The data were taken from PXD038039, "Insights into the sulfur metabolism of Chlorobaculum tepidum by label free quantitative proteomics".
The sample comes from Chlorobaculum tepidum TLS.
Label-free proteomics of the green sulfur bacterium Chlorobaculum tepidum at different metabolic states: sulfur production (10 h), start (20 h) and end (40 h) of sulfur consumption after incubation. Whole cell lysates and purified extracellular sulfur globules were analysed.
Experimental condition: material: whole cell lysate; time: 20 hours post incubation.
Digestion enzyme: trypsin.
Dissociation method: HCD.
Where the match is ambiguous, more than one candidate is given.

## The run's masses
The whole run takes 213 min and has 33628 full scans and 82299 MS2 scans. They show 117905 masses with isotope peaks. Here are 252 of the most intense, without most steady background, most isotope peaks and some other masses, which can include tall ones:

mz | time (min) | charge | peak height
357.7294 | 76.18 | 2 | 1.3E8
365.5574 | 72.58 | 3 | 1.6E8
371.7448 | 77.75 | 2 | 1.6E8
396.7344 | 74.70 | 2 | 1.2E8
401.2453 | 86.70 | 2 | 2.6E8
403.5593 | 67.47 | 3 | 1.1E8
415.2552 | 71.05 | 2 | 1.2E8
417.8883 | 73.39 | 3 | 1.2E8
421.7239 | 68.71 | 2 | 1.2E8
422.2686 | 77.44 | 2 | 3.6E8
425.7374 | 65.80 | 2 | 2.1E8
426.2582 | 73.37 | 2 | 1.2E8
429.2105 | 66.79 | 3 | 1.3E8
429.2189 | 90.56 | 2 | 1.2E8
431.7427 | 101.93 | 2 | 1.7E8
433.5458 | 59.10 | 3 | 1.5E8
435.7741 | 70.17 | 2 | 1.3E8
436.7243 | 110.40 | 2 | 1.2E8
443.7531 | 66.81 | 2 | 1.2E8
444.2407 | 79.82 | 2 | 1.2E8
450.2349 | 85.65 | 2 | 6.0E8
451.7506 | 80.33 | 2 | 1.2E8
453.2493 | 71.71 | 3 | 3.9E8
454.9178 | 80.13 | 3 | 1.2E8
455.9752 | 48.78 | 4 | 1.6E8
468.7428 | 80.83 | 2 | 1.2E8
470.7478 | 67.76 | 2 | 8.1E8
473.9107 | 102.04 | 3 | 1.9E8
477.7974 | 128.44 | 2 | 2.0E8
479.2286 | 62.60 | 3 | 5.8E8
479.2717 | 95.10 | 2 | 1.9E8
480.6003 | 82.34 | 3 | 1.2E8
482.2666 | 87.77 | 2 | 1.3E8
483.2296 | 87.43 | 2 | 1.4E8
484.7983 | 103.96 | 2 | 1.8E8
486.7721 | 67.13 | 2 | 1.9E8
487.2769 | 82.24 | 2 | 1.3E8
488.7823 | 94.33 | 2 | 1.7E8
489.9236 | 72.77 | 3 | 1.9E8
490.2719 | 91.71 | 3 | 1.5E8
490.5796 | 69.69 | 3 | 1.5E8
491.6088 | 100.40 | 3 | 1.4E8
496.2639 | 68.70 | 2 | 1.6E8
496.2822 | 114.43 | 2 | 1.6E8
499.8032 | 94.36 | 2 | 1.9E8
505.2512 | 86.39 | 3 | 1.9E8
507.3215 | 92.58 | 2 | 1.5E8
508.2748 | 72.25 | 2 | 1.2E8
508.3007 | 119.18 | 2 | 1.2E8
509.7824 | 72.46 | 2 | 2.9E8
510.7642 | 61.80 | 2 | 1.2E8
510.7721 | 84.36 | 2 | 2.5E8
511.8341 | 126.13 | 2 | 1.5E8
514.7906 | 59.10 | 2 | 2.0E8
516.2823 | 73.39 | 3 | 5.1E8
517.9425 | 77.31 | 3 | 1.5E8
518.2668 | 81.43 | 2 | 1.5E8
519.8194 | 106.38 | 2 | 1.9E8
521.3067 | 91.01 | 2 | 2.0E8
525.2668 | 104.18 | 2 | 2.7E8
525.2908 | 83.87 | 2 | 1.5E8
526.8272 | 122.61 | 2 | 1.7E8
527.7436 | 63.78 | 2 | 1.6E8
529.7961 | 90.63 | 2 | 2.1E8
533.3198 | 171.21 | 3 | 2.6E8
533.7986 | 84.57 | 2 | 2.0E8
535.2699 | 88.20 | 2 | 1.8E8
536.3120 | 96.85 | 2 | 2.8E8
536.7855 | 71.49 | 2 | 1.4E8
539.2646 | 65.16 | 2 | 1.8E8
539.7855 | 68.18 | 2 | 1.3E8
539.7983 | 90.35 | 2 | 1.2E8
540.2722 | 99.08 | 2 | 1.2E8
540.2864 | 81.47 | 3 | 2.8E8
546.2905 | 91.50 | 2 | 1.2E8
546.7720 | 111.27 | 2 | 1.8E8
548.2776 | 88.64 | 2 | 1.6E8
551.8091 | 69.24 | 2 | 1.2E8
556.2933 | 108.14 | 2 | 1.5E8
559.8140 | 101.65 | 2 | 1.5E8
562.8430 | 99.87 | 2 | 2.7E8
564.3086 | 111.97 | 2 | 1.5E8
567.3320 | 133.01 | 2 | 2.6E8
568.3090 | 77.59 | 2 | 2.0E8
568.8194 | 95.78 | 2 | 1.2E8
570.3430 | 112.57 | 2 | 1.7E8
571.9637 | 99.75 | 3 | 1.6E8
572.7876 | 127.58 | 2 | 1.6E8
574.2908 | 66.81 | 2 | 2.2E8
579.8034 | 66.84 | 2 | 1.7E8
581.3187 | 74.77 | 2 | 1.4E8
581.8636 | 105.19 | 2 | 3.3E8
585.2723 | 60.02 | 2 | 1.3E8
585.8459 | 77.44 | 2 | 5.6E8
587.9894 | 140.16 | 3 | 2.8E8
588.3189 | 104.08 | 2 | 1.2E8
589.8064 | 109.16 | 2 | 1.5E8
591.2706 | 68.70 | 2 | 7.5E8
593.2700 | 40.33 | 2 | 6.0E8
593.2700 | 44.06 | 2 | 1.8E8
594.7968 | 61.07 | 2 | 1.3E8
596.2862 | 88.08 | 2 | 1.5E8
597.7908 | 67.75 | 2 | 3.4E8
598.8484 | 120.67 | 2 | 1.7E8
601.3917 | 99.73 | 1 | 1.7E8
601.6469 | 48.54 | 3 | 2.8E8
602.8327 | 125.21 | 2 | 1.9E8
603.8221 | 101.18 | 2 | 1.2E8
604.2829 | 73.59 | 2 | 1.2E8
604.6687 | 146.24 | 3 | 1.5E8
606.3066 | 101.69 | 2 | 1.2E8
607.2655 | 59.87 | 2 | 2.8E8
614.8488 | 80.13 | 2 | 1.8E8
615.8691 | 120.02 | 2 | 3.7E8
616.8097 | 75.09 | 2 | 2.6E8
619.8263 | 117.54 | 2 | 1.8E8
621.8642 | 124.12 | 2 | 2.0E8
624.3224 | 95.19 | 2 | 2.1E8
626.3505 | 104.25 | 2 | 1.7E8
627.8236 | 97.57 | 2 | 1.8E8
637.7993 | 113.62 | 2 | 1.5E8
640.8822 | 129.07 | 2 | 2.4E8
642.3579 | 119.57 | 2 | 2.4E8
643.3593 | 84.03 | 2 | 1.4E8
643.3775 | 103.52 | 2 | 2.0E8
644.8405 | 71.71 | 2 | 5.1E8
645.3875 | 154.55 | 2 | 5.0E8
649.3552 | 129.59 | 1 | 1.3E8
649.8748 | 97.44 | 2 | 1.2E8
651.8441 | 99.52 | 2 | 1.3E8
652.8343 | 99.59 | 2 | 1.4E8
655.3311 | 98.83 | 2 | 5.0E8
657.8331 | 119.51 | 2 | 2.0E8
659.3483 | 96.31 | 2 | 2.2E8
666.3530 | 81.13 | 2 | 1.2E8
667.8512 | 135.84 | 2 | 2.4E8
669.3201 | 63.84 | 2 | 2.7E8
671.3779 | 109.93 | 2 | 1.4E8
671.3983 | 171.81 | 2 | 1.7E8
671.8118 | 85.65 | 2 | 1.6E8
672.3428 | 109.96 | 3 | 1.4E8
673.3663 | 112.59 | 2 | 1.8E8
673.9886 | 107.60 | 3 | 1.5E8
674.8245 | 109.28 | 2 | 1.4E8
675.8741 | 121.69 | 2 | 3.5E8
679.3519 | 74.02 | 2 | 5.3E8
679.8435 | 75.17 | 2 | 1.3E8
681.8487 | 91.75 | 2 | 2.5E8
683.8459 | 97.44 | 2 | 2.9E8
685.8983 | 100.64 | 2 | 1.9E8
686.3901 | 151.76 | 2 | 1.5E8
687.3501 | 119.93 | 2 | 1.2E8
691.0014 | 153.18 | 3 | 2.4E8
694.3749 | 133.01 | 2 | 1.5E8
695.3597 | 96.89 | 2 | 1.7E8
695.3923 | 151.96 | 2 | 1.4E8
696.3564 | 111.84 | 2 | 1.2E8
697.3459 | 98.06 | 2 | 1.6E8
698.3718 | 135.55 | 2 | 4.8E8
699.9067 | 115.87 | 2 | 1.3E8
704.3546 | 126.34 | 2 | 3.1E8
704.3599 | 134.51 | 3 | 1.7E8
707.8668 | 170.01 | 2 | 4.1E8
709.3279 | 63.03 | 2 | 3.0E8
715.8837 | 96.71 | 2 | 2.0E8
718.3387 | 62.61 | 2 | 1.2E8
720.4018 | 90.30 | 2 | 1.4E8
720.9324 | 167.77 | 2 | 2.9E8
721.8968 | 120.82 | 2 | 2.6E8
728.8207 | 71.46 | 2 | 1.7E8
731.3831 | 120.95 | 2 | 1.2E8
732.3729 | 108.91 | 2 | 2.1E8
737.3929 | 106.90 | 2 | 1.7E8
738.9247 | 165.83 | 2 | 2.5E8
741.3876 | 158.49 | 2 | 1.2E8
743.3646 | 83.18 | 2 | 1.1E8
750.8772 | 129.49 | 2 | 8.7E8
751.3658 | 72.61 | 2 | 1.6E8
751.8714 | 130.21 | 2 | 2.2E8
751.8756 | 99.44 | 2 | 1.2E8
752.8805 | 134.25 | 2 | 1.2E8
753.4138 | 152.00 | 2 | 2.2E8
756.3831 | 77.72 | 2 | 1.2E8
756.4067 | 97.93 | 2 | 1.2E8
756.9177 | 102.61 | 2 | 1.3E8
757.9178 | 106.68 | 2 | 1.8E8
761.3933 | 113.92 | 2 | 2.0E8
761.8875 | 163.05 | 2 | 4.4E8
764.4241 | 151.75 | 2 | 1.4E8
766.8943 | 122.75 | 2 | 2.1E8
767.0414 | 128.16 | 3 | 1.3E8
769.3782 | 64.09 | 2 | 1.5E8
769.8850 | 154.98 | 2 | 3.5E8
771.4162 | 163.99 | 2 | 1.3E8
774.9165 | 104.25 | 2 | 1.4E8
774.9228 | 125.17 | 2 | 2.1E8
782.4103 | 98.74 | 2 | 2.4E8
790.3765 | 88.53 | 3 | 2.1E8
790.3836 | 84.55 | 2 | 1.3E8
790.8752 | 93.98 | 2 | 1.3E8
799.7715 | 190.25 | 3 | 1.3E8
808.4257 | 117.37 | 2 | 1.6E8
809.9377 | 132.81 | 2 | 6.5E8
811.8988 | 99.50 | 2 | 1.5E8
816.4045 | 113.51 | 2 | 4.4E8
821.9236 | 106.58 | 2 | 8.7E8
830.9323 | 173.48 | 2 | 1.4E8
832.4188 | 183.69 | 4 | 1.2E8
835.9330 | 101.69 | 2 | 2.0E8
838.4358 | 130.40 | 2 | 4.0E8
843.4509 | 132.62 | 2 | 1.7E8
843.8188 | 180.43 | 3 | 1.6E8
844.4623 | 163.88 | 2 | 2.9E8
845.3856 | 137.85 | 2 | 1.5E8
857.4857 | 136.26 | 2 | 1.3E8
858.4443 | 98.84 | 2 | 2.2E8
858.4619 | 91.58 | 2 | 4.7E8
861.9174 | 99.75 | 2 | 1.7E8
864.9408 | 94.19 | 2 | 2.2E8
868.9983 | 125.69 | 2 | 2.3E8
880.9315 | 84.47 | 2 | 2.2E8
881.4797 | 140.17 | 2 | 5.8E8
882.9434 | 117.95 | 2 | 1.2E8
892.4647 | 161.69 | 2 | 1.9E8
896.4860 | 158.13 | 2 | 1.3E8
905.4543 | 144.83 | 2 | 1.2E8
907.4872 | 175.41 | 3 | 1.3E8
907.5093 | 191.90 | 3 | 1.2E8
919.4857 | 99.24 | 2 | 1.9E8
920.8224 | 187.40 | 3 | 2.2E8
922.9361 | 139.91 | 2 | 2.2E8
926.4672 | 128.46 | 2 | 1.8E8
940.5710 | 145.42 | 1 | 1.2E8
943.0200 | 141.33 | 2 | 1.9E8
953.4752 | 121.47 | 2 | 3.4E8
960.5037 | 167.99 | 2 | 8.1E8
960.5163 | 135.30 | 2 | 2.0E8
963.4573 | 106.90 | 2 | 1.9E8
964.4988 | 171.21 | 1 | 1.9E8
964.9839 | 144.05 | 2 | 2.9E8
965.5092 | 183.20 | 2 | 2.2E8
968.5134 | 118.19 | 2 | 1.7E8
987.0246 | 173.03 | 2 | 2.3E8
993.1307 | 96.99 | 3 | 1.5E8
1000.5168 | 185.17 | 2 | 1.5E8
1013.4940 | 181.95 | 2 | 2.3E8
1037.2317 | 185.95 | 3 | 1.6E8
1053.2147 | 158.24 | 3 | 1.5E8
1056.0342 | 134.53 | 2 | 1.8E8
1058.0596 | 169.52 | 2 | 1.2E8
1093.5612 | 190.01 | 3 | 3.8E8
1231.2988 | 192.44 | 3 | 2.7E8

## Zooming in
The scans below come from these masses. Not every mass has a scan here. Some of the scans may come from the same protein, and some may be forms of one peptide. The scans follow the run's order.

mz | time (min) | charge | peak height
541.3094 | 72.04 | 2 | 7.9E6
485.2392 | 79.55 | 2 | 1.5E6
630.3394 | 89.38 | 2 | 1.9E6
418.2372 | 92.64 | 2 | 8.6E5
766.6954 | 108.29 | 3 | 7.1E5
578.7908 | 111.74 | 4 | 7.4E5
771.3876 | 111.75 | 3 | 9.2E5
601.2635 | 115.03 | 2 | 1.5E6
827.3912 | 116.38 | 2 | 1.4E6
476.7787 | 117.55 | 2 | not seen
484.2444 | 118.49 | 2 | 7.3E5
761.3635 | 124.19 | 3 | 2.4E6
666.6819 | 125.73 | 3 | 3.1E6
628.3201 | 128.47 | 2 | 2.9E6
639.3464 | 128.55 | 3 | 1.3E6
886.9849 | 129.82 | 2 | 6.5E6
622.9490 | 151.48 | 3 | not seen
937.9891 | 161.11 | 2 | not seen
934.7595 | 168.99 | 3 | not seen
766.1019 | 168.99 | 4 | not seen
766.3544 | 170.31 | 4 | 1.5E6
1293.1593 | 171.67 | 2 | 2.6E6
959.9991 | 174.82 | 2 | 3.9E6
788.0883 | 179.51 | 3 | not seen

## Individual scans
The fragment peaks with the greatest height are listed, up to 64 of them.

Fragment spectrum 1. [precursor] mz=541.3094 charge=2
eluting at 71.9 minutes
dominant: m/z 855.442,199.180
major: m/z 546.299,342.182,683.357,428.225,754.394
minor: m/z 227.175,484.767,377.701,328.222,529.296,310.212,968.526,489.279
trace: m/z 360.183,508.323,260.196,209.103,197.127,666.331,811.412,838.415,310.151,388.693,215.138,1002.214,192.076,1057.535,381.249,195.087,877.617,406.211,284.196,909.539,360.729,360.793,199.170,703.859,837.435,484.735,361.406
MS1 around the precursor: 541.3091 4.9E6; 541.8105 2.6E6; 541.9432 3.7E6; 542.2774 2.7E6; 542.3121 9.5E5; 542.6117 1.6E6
Match: LLTTMIYAR [90%]
Source protein: Transcriptional regulator MraZ (mraZ, Q8KGC5)
What each peak is: 197.127 = internal LT-H2O | 199.180 = a(2) | 215.138 = internal LT | 227.175 = b(2) | 310.212 = b(3)-H2O | 328.222 = b(3) | 377.701 = y(6)(2+) | 428.225 = y(7)(2+) | 484.767 = y(8)(2+) | 754.394 = y(6) | 837.435 = y(7)-H2O | 838.415 = y(7)-NH3 | 855.442 = y(7) | 968.526 = y(8)

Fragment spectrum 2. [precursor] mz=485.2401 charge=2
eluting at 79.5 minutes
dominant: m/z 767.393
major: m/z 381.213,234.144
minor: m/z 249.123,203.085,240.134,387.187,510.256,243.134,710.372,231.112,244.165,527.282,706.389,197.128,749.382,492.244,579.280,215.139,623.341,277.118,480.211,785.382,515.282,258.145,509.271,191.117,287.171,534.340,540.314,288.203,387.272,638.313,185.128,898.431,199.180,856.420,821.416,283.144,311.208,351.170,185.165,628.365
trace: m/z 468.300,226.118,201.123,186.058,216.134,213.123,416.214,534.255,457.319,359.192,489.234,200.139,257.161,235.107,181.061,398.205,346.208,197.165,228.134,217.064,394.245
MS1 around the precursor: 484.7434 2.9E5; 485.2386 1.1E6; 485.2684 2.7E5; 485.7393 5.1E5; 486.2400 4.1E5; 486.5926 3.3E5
Match: AMGSLEFSK [99%]
Source protein: Aspartate aminotransferase (aspC-1, Q8KD15)
What each peak is: 203.085 = b(2) | 216.134 = y(2)-H2O | 234.144 = y(2) | 240.134 = internal GSL-H2O | 258.145 = internal GSL | 381.213 = y(3) | 387.187 = internal GSLE | 492.244 = y(4)-H2O | 510.256 = y(4) | 623.341 = y(5) | 710.372 = y(6) | 749.382 = y(7)-H2O | 767.393 = y(7) | 898.431 = y(8)

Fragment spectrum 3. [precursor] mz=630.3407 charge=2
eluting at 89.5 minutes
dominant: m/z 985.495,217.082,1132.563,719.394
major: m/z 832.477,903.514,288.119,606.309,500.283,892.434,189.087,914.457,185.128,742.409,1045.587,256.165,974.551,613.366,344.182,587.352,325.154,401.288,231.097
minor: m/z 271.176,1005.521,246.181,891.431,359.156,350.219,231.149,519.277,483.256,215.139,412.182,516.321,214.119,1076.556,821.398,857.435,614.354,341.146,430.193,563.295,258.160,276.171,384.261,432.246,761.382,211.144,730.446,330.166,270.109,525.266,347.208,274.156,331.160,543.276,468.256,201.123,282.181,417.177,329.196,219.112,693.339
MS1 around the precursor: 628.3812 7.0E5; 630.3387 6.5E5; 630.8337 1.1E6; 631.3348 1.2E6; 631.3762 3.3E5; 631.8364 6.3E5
Match: ALAIAQEAGYPR [90%]
Source protein: TPR domain protein (CT1998, Q8KB00)
What each peak is: 185.128 = b(2) | 256.165 = b(3) | 563.295 = y(5) | 891.431 = y(8)
Probable co-eluting peptide: SEAAALLSSGEVK (2+, m/z 631.34): 217.082 = b(2) | 246.181 = y(2) | 288.119 = b(3) | 359.156 = b(4) | 430.193 = b(5) | 432.246 = y(4) | 519.277 = y(5) | 543.276 = b(6) | 606.309 = y(6) | 719.394 = y(7) | 832.477 = y(8) | 903.514 = y(9) | 974.551 = y(10) | 1045.587 = y(11)

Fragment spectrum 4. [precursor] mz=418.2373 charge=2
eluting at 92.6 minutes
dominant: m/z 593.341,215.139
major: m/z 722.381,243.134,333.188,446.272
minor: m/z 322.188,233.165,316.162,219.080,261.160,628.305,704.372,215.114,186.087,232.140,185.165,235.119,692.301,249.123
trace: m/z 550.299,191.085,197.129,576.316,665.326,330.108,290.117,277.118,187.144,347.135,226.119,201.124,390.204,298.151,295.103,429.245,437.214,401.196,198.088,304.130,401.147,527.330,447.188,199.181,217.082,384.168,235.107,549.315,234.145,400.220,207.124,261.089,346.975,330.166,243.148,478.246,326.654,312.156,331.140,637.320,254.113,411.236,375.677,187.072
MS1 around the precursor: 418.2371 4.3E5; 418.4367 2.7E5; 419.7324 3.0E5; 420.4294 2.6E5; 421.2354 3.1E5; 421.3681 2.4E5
Match: IEFLTGR [99%]
Source protein: TPR domain protein (CT1998, Q8KB00)
What each peak is: 215.114 = y(2)-NH3 | 215.139 = a(2) | 232.140 = y(2) | 233.165 = internal FL-CO | 243.134 = b(2) | 249.123 = internal EF-CO | 261.160 = internal FL | 277.118 = internal EF | 316.162 = y(3)-NH3 | 333.188 = y(3) | 390.204 = b(3) | 429.245 = y(4)-NH3 | 446.272 = y(4) | 576.316 = y(5)-NH3 | 593.341 = y(5) | 704.372 = y(6)-H2O | 722.381 = y(6)

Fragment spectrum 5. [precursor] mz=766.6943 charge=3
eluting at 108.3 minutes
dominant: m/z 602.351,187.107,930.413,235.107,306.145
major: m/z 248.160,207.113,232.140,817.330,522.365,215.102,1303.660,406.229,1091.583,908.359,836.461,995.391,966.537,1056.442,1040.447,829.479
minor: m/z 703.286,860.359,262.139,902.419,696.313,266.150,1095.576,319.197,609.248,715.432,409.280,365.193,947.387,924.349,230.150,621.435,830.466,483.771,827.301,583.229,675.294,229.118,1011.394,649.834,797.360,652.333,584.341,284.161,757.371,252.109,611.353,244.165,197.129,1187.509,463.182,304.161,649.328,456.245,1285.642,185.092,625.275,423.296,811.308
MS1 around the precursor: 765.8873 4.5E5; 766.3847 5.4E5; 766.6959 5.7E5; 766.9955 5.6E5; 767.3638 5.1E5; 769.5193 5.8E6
Match: DVIDFSM(ox)GNPDGPTPQHIVDK [90%]
Source protein: Aspartate aminotransferase (aspC-1, Q8KD15)
What each peak is: 187.107 = a(2) | 215.102 = b(2) | 262.139 = y(2) | 611.353 = y(5) | 652.333 = y(12)(2+) | 836.461 = y(7) | 1091.583 = y(10) | 1285.642 = y(12)-H2O | 1303.660 = y(12)
Probable co-eluting peptide: M(ox)AVSHAEAGADFVSPSDMMDGR (3+, m/z 766.33): 232.140 = y(2) | 609.248 = y(5) | 811.308 = y(7) | 908.359 = y(8) | 995.391 = y(9) | 1056.442 = b(11)

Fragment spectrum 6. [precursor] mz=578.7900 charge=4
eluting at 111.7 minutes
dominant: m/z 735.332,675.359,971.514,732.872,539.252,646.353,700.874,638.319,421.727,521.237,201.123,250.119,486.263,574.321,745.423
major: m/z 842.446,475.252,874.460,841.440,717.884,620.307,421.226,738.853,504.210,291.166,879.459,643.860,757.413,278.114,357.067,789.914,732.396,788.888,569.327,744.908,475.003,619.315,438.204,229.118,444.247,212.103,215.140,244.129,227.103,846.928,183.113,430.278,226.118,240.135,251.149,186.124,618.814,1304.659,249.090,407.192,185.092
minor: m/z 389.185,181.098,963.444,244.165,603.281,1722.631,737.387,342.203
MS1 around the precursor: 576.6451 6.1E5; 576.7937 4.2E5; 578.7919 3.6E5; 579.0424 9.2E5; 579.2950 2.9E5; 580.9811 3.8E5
Match: DKYNVDLDLDREVVVTM(ox)GSK [99%]
Source protein: Aspartate aminotransferase (aspC-1, Q8KD15)
What each peak is: 226.118 = b(2)-H2O | 227.103 = b(2)-NH3 | 244.129 = b(2) | 291.166 = y(3) | 342.203 = internal LDL | 389.185 = b(3)-H2O | 407.192 = b(3) | 438.204 = y(4) | 475.252 = y(5)-CH4SO | 504.210 = b(4)-NH3 | 521.237 = b(4) | 539.252 = y(5) | 574.321 = y(6)-CH4SO | 603.281 = b(5)-NH3 | 618.814 = y(11)(2+) | 619.315 = y(11)(2+) 13C | 620.307 = b(5) | 638.319 = y(6) | 675.359 = y(12)(2+) | 700.874 = y(13)-CH4SO(2+) | 732.872 = y(13)(2+) | 735.332 = b(6) | 737.387 = y(7) | 738.853 = b(12)(2+) | 846.928 = y(15)(2+) | 963.444 = b(8)
Probable co-eluting peptide: WPEVTDVVGR (2+, m/z 579.30): 430.278 = y(4) | 646.353 = y(6) | 745.423 = y(7) | 874.460 = y(8) | 971.514 = y(9)

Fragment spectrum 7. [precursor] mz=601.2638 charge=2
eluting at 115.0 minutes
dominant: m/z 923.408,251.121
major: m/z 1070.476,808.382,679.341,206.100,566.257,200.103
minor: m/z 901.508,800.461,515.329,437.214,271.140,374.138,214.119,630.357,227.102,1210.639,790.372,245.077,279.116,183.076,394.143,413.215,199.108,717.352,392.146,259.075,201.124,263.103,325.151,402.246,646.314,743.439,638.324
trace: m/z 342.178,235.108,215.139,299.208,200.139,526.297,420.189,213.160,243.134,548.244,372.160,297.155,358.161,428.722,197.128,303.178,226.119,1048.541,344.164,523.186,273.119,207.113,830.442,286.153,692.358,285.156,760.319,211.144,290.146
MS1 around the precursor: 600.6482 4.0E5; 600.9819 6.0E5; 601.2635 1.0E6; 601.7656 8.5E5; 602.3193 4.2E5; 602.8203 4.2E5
Match: MFDEIEFDR [99%]
Source protein: Aspartate aminotransferase (aspC-1, Q8KD15)
What each peak is: 215.139 = internal EI-CO | 235.108 = internal FD-CO | 243.134 = internal EI | 245.077 = internal DE | 251.121 = a(2) | 263.103 = internal FD | 273.119 = y(2)-NH3 | 279.116 = b(2) | 290.146 = y(2) | 358.161 = internal DEI | 392.146 = internal FDE | 394.143 = b(3) | 420.189 = y(3)-NH3 | 437.214 = y(3) | 523.186 = b(4) | 548.244 = y(4)-H2O | 566.257 = y(4) | 679.341 = y(5) | 790.372 = y(6)-H2O | 808.382 = y(6) | 923.408 = y(7) | 1070.476 = y(8)

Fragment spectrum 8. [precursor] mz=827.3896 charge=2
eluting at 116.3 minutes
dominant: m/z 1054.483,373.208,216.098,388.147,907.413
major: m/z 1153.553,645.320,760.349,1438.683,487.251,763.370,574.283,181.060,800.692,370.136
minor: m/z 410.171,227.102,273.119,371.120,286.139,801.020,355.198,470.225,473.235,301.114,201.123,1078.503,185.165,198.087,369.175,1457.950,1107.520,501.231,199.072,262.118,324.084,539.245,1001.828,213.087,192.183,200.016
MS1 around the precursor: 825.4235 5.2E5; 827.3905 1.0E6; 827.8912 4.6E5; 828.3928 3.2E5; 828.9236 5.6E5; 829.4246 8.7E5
Match: SQGDIVFFDASNPEK [99%]
Source protein: TPR domain protein (CT1998, Q8KB00)
What each peak is: 198.087 = b(2)-H2O | 199.072 = b(2)-NH3 | 216.098 = b(2) | 227.102 = internal PE | 273.119 = b(3) | 286.139 = internal GDI | 301.114 = internal QGD | 355.198 = y(3)-H2O | 370.136 = b(4)-H2O | 371.120 = b(4)-NH3 | 373.208 = y(3) | 388.147 = b(4) | 410.171 = internal FFD | 470.225 = y(4)-NH3 | 473.235 = a(5) | 487.251 = y(4) | 501.231 = b(5) | 574.283 = y(5) | 645.320 = y(6) | 760.349 = y(7) | 907.413 = y(8) | 1054.483 = y(9) | 1153.553 = y(10) | 1438.683 = y(13)

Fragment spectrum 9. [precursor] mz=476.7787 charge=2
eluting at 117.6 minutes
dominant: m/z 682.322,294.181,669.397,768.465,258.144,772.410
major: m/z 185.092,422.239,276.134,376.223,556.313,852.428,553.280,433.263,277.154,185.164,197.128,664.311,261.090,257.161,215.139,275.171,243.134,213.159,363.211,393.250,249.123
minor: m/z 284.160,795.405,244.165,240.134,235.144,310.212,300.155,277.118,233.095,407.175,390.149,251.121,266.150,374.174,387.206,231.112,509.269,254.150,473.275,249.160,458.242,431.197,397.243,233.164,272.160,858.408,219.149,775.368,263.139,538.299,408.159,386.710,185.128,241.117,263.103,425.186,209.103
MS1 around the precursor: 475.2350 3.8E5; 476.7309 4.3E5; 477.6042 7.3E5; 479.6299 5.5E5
Match: SPVLYVFK [99%]
Source protein: Transcriptional regulator MraZ (mraZ, Q8KGC5)
What each peak is: 185.092 = b(2) | 266.150 = b(3)-H2O | 277.154 = y(2)-NH3 | 284.160 = b(3) | 294.181 = y(2) | 310.212 = internal PVL | 376.223 = y(3)-NH3 | 393.250 = y(3) | 397.243 = b(4) | 433.263 = y(7)(2+) | 473.275 = internal PVLY | 538.299 = y(4)-H2O | 556.313 = y(4) | 669.397 = y(5) | 768.465 = y(6)

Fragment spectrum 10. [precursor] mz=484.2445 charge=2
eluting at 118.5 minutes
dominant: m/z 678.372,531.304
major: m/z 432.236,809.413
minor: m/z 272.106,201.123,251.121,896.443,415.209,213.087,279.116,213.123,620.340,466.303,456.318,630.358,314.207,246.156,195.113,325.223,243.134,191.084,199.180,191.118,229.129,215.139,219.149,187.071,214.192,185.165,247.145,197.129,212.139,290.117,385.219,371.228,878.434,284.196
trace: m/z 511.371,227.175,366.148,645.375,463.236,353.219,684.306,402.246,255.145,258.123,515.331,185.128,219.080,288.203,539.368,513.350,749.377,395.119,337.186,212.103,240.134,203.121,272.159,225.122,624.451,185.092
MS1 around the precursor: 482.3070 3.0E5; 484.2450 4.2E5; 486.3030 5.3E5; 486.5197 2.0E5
Match: ASMFVWAR [99%]
Source protein: Aspartate aminotransferase (aspC-1, Q8KD15)
What each peak is: 191.084 = internal SM-CO | 219.080 = internal SM | 219.149 = internal FV-CO | 229.129 = y(2)-NH3 | 246.156 = y(2) | 247.145 = internal FV | 251.121 = internal MF-CO | 258.123 = internal WA | 272.106 = b(3)-H2O | 279.116 = internal MF | 290.117 = b(3) | 366.148 = internal SMF | 415.209 = y(3)-NH3 | 432.236 = y(3) | 531.304 = y(4) | 678.372 = y(5) | 809.413 = y(6) | 878.434 = y(7)-H2O | 896.443 = y(7)

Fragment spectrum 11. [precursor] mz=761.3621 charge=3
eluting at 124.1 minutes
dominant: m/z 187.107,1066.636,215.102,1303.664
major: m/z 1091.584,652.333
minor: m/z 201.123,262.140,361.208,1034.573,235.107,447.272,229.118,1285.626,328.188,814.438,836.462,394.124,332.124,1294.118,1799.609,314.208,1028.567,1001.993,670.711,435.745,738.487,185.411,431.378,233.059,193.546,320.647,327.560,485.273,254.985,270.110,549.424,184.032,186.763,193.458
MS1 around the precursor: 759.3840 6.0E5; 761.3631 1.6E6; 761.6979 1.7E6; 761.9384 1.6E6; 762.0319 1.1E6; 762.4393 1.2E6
Against scan 5, this peptide measures about 16.00 Da lighter. The peaks in common include that scan's b(2), y(2), y(7), y(10), y(12) and y(12)(2+).
Match: DVIDFSMGNPDGPTPQHIVDK [90%]
Source protein: Aspartate aminotransferase (aspC-1, Q8KD15)
What each peak is: 187.107 = a(2) | 201.123 = internal ID-CO | 215.102 = b(2) | 229.118 = internal ID | 235.107 = internal FS | 262.140 = y(2) | 270.110 = internal PDG | 328.188 = b(3) | 361.208 = y(3) | 652.333 = y(12)(2+) | 836.462 = y(7) | 1091.584 = y(10) | 1303.664 = y(12)

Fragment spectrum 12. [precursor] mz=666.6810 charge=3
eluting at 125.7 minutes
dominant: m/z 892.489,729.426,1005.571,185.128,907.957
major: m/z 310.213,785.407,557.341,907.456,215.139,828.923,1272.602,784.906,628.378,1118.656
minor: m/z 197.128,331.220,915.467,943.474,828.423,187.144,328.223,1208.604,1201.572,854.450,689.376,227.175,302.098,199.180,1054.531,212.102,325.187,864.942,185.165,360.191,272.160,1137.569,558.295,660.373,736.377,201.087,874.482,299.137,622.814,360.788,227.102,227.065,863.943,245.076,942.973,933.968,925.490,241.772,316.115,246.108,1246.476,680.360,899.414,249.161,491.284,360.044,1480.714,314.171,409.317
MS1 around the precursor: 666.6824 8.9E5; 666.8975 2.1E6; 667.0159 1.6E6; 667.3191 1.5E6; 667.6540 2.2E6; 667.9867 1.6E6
Match: LASASPNLEAILAADDDRR [99%]
Source protein: TPR domain protein (CT1998, Q8KB00)
What each peak is: 185.128 = b(2) | 272.160 = b(3) | 325.187 = b(4)-H2O | 331.220 = y(2) | 558.295 = y(10)(2+) | 622.814 = y(11)(2+) | 736.377 = y(13)(2+) | 784.906 = y(14)(2+) | 785.407 = y(14)(2+) 13C | 828.423 = y(15)(2+) | 828.923 = y(15)(2+) 13C | 863.943 = y(16)(2+) | 907.456 = y(17)(2+) | 907.957 = y(17)(2+) 13C | 933.968 = y(18)-H2O(2+) | 942.973 = y(18)(2+)
Probable co-eluting peptide: ITILYTAPTAIR (2+, m/z 666.90): 215.139 = b(2) | 328.223 = b(3) | 557.341 = y(5) | 628.378 = y(6) | 729.426 = y(7) | 892.489 = y(8) | 1005.571 = y(9) | 1118.656 = y(10)

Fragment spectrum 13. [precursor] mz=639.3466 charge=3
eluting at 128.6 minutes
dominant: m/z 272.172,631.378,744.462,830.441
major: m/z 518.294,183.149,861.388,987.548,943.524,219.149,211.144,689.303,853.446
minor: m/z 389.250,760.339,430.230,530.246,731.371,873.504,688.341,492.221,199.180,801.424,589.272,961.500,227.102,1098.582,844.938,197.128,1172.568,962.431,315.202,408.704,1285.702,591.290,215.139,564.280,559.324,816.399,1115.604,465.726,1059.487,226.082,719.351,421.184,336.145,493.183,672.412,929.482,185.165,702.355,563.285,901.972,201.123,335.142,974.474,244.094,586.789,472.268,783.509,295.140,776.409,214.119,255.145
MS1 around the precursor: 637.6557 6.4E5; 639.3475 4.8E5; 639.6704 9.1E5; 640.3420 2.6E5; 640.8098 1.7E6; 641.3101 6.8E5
Match: LPPGHEAVQNEIIELTR [99%]
Source protein: TPR domain protein (CT1998, Q8KB00)
What each peak is: 183.149 = a(2) | 211.144 = b(2) | 389.250 = y(3) | 421.184 = internal PGHE | 492.221 = internal PGHEA | 518.294 = y(4) | 586.789 = b(11)(2+) | 589.272 = internal PPGHEA | 591.290 = internal PGHEAV | 631.378 = y(5) | 702.355 = b(7) | 744.462 = y(6) | 776.409 = y(13)(2+) | 801.424 = b(8) | 844.938 = y(15)-NH3(2+) | 853.446 = y(15)(2+) | 873.504 = y(7) | 901.972 = y(16)(2+) | 929.482 = b(9) | 987.548 = y(8) | 1098.582 = y(9)-NH3 | 1115.604 = y(9) | 1172.568 = b(11) | 1285.702 = y(11)

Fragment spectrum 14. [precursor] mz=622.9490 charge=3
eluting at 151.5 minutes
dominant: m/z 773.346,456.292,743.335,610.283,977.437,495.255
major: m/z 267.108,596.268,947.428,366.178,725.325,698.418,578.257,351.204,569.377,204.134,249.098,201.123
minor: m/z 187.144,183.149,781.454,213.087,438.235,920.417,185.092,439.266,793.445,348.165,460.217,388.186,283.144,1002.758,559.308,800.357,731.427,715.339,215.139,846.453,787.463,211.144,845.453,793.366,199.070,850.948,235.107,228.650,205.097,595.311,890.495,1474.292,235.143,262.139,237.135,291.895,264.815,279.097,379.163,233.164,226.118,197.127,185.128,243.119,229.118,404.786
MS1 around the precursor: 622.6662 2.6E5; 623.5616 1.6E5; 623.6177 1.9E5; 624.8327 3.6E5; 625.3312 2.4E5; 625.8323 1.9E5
Match: EHVTEFFGFYDGSFGK [99%]
Source protein: MFS transporter family protein (CT1337, Q8KCS6)
What each peak is: 201.123 = internal VT | 204.134 = y(2) | 205.097 = internal FG | 235.107 = internal SF | 237.135 = internal HV | 249.098 = b(2)-H2O | 267.108 = b(2) | 279.097 = internal YD | 348.165 = b(3)-H2O | 351.204 = y(3) | 366.178 = b(3) | 438.235 = y(4) | 495.255 = y(5) | 578.257 = b(5)-H2O | 596.268 = b(5) | 610.283 = y(6) | 715.339 = a(6) | 725.325 = b(6)-H2O | 743.335 = b(6) | 773.346 = y(7) | 920.417 = y(8) | 947.428 = b(8) | 977.437 = y(9)

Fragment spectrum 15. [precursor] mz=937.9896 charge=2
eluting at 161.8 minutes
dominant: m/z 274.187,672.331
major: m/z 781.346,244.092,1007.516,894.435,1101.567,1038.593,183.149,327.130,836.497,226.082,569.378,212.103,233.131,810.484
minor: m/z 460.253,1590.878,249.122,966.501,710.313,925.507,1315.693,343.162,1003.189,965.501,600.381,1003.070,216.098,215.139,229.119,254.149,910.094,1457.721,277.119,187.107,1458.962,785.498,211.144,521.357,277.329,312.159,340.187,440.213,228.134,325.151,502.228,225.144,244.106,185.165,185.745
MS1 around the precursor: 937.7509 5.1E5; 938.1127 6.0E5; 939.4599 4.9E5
Match: unassigned

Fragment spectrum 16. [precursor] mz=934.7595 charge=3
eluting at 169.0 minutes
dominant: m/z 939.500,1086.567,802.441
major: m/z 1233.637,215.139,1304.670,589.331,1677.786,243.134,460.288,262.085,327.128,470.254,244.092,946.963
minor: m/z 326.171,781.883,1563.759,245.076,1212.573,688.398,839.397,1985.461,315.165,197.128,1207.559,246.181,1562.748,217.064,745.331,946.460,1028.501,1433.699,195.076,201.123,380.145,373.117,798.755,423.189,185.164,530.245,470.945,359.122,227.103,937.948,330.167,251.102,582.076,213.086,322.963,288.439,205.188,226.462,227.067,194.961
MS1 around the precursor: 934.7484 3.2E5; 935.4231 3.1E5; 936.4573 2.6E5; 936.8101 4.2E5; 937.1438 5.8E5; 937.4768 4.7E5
Match: LEM(ox)NEDYTLDEEAFFHNVETALR [99%]
Source protein: Aspartate aminotransferase (aspC-1, Q8KD15)
What each peak is: 215.139 = a(2) | 227.067 = internal ED-H2O | 243.134 = b(2) | 244.092 = internal NE | 245.076 = internal ED | 262.085 = internal M(ox)N | 326.171 = b(3)-CH4SO | 330.167 = internal TLD | 359.122 = internal NED | 380.145 = internal DYT | 460.288 = y(4) | 470.254 = y(8)(2+) | 589.331 = y(5) | 688.398 = y(6) | 781.883 = y(13)(2+) | 802.441 = y(7) | 839.397 = y(14)(2+) | 937.948 = y(16)-NH3(2+) | 939.500 = y(8) | 946.460 = y(16)(2+) | 946.963 = y(16)(2+) 13C | 1086.567 = y(9) | 1233.637 = y(10) | 1304.670 = y(11) | 1562.748 = y(13) | 1563.759 = y(13) 13C | 1677.786 = y(14)

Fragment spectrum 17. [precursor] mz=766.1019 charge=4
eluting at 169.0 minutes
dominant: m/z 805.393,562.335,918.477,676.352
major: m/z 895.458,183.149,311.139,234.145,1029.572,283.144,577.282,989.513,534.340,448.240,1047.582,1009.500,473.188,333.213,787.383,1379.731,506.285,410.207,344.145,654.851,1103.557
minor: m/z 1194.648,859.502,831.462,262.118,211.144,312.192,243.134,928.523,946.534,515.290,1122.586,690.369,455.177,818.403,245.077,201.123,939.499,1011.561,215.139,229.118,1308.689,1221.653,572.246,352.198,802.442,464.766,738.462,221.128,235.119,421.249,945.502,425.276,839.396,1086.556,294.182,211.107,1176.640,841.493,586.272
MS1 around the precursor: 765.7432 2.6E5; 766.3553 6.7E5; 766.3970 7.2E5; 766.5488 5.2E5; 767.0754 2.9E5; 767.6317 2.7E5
Match: MKLEM(ox)NEDYTLDEEAFFHNVETALR [45%]; alternatively M(ox)KLEMNEDYTLDEEAFFHNVETALR [15%]
The site of the modification is ambiguous.
Source protein: Aspartate aminotransferase (aspC-1, Q8KD15), if the peptide is right
What each peak is under the best match: 802.442 = y(7) | 839.396 = y(14)(2+) | 939.499 = y(8) | 1086.556 = y(9)
Probable co-eluting peptide: FYVLNPIIDYM(ox)K (2+, m/z 766.40): 311.139 = b(2) | 410.207 = b(3) | 895.458 = y(7) | 1009.500 = y(8) | 1122.586 = y(9) | 1221.653 = y(10)

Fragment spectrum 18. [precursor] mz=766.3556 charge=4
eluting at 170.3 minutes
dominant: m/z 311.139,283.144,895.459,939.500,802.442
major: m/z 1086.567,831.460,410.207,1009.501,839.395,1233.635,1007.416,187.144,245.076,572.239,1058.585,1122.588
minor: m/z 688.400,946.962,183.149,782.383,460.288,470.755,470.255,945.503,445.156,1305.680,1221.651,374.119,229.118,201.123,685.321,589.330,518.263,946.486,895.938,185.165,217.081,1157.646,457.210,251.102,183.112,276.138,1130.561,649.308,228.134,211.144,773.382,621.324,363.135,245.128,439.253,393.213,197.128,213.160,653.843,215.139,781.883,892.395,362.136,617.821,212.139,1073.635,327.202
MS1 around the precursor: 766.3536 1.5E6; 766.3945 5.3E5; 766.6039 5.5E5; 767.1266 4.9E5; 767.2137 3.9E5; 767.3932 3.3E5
Match: M(ox)KLEMNEDYTLDEEAFFHNVETALR selected as M+1 [98%]
Source protein: Aspartate aminotransferase (aspC-1, Q8KD15)
What each peak is: 212.139 = b(2)-CH4SO | 276.138 = b(2) | 374.119 = internal DEE | 393.213 = y(7)-NH3(2+) | 445.156 = internal DEEA | 460.288 = y(4) | 470.255 = y(8)(2+) | 470.755 = y(8)(2+) 13C | 518.263 = b(4) | 589.330 = y(5) | 649.308 = b(5) | 688.400 = y(6) | 781.883 = y(13)(2+) | 782.383 = y(13)(2+) 13C | 802.442 = y(7) | 839.395 = y(14)(2+) | 892.395 = b(7) | 895.938 = y(15)(2+) | 939.500 = y(8) | 1007.416 = b(8) | 1086.567 = y(9) | 1233.635 = y(10)

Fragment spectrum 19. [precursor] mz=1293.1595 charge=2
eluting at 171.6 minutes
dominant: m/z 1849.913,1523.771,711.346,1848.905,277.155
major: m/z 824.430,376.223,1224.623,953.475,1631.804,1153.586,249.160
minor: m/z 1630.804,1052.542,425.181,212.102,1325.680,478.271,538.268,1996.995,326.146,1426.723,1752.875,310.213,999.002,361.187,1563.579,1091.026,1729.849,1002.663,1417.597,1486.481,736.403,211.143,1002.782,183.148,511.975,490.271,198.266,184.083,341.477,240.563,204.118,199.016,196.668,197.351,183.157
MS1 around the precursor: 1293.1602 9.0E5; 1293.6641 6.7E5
Match: YLVVNFPNNPTTATVELPFYER selected as M+1 [98%]
Source protein: Aspartate aminotransferase (aspC-1, Q8KD15)
What each peak is: 183.148 = internal LP-CO | 211.143 = internal LP | 212.102 = internal PN | 249.160 = a(2) | 277.155 = b(2) | 326.146 = internal PNN | 361.187 = internal VNF | 376.223 = b(3) | 711.346 = y(5) | 736.403 = b(6) | 824.430 = y(6) | 953.475 = y(7) | 1052.542 = y(8) | 1153.586 = y(9) | 1224.623 = y(10) | 1325.680 = y(11) | 1426.723 = y(12) | 1523.771 = y(13) | 1848.905 = y(16) | 1849.913 = y(16) 13C

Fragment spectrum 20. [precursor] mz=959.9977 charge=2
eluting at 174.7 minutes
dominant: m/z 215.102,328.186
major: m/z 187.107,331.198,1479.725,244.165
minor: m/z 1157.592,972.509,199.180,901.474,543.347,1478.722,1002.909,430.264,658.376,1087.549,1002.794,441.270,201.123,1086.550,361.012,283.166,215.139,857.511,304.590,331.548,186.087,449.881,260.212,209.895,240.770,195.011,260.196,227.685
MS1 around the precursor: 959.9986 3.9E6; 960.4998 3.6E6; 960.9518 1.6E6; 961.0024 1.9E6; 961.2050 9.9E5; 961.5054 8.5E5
Match: DVLISSFANAGWDIVSPK [99%]
Source protein: Aspartate aminotransferase (aspC-1, Q8KD15)
What each peak is: 186.087 = internal AN | 187.107 = a(2) | 201.123 = internal IS | 215.102 = b(2) | 244.165 = y(2) | 328.186 = b(3) | 331.198 = y(3) | 430.264 = y(4) | 441.270 = b(4) | 543.347 = y(5) | 658.376 = y(6) | 901.474 = y(8) | 972.509 = y(9) | 1086.550 = y(10) | 1087.549 = y(10) 13C | 1157.592 = y(11) | 1478.722 = y(14)

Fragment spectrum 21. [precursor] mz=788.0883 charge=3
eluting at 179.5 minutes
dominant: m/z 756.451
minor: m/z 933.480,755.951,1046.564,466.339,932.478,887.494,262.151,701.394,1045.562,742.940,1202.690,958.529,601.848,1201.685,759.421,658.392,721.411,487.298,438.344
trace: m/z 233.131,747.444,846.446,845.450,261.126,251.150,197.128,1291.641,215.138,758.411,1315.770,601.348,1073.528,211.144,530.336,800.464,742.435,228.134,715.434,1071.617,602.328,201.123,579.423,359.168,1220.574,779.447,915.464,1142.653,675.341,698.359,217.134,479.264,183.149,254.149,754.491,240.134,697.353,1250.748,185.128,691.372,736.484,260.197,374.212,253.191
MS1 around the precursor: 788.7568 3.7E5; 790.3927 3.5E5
Match: KINMLEEGTGFALASVVDQAIR [90%]
Source protein: TPR domain protein (CT1998, Q8KB00)
What each peak is: 487.298 = y(4) | 602.328 = y(5) | 701.394 = y(6) | 800.464 = y(7) | 887.494 = y(8) | 915.464 = b(8) | 958.529 = y(9) | 1071.617 = y(10) | 1073.528 = b(10) | 1142.653 = y(11) | 1291.641 = b(12)

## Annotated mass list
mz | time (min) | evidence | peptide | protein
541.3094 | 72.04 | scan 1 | LLTTMIYAR | mraZ
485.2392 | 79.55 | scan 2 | AMGSLEFSK | aspC-1
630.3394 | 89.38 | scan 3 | ALAIAQEAGYPR | TPR domain protein (Q8KB00)
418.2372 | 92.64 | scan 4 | IEFLTGR | TPR domain protein (Q8KB00)
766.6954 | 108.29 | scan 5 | DVIDFSM(ox)GNPDGPTPQHIVDK | aspC-1
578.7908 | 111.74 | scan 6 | DKYNVDLDLDREVVVTM(ox)GSK | aspC-1
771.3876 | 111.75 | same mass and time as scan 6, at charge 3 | DKYNVDLDLDREVVVTM(ox)GSK | aspC-1
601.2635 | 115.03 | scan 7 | MFDEIEFDR | aspC-1
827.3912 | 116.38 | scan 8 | SQGDIVFFDASNPEK | TPR domain protein (Q8KB00)
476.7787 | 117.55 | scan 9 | SPVLYVFK | mraZ
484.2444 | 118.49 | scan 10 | ASMFVWAR | aspC-1
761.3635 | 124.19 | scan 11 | DVIDFSMGNPDGPTPQHIVDK | aspC-1
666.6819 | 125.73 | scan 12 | LASASPNLEAILAADDDRR | TPR domain protein (Q8KB00)
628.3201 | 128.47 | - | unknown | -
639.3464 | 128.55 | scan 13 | LPPGHEAVQNEIIELTR | TPR domain protein (Q8KB00)
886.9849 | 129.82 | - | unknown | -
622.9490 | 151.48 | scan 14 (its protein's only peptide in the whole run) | EHVTEFFGFYDGSFGK | MFS transporter family protein (Q8KCS6) (rests on one peptide)
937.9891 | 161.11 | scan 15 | unknown | -
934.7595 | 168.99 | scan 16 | LEM(ox)NEDYTLDEEAFFHNVETALR | aspC-1
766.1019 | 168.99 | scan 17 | MKLEM(ox)NEDYTLDEEAFFHNVETALR (only a guess) | aspC-1, if the peptide is right
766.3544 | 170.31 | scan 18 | M(ox)KLEMNEDYTLDEEAFFHNVETALR selected as M+1 | aspC-1
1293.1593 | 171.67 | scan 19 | YLVVNFPNNPTTATVELPFYER selected as M+1 | aspC-1
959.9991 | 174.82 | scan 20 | DVLISSFANAGWDIVSPK | aspC-1
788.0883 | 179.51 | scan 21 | KINMLEEGTGFALASVVDQAIR | TPR domain protein (Q8KB00)

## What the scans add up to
- Scans 1 and 9: 2 peptides of Transcriptional regulator MraZ (mraZ, Q8KGC5). These scans cover residues 43-50 and 83-91 of its 155 residues.
- Scans 2, 5, 6, 7, 10, 11, 16, 18, 19 and 20: 9 peptides of Aspartate aminotransferase (aspC-1, Q8KD15). These scans cover residues 1-9, 34-54, 86-105, 146-170, 178-199, 312-337 and 344-352 of its 404 residues. Scan 17 may belong here too.
- Scans 3, 4, 8, 12, 13 and 21: 6 peptides of TPR domain protein (CT1998, Q8KB00). These scans cover residues 82-88, 253-264, 390-406, 415-436, 523-541 and 603-617 of its 687 residues.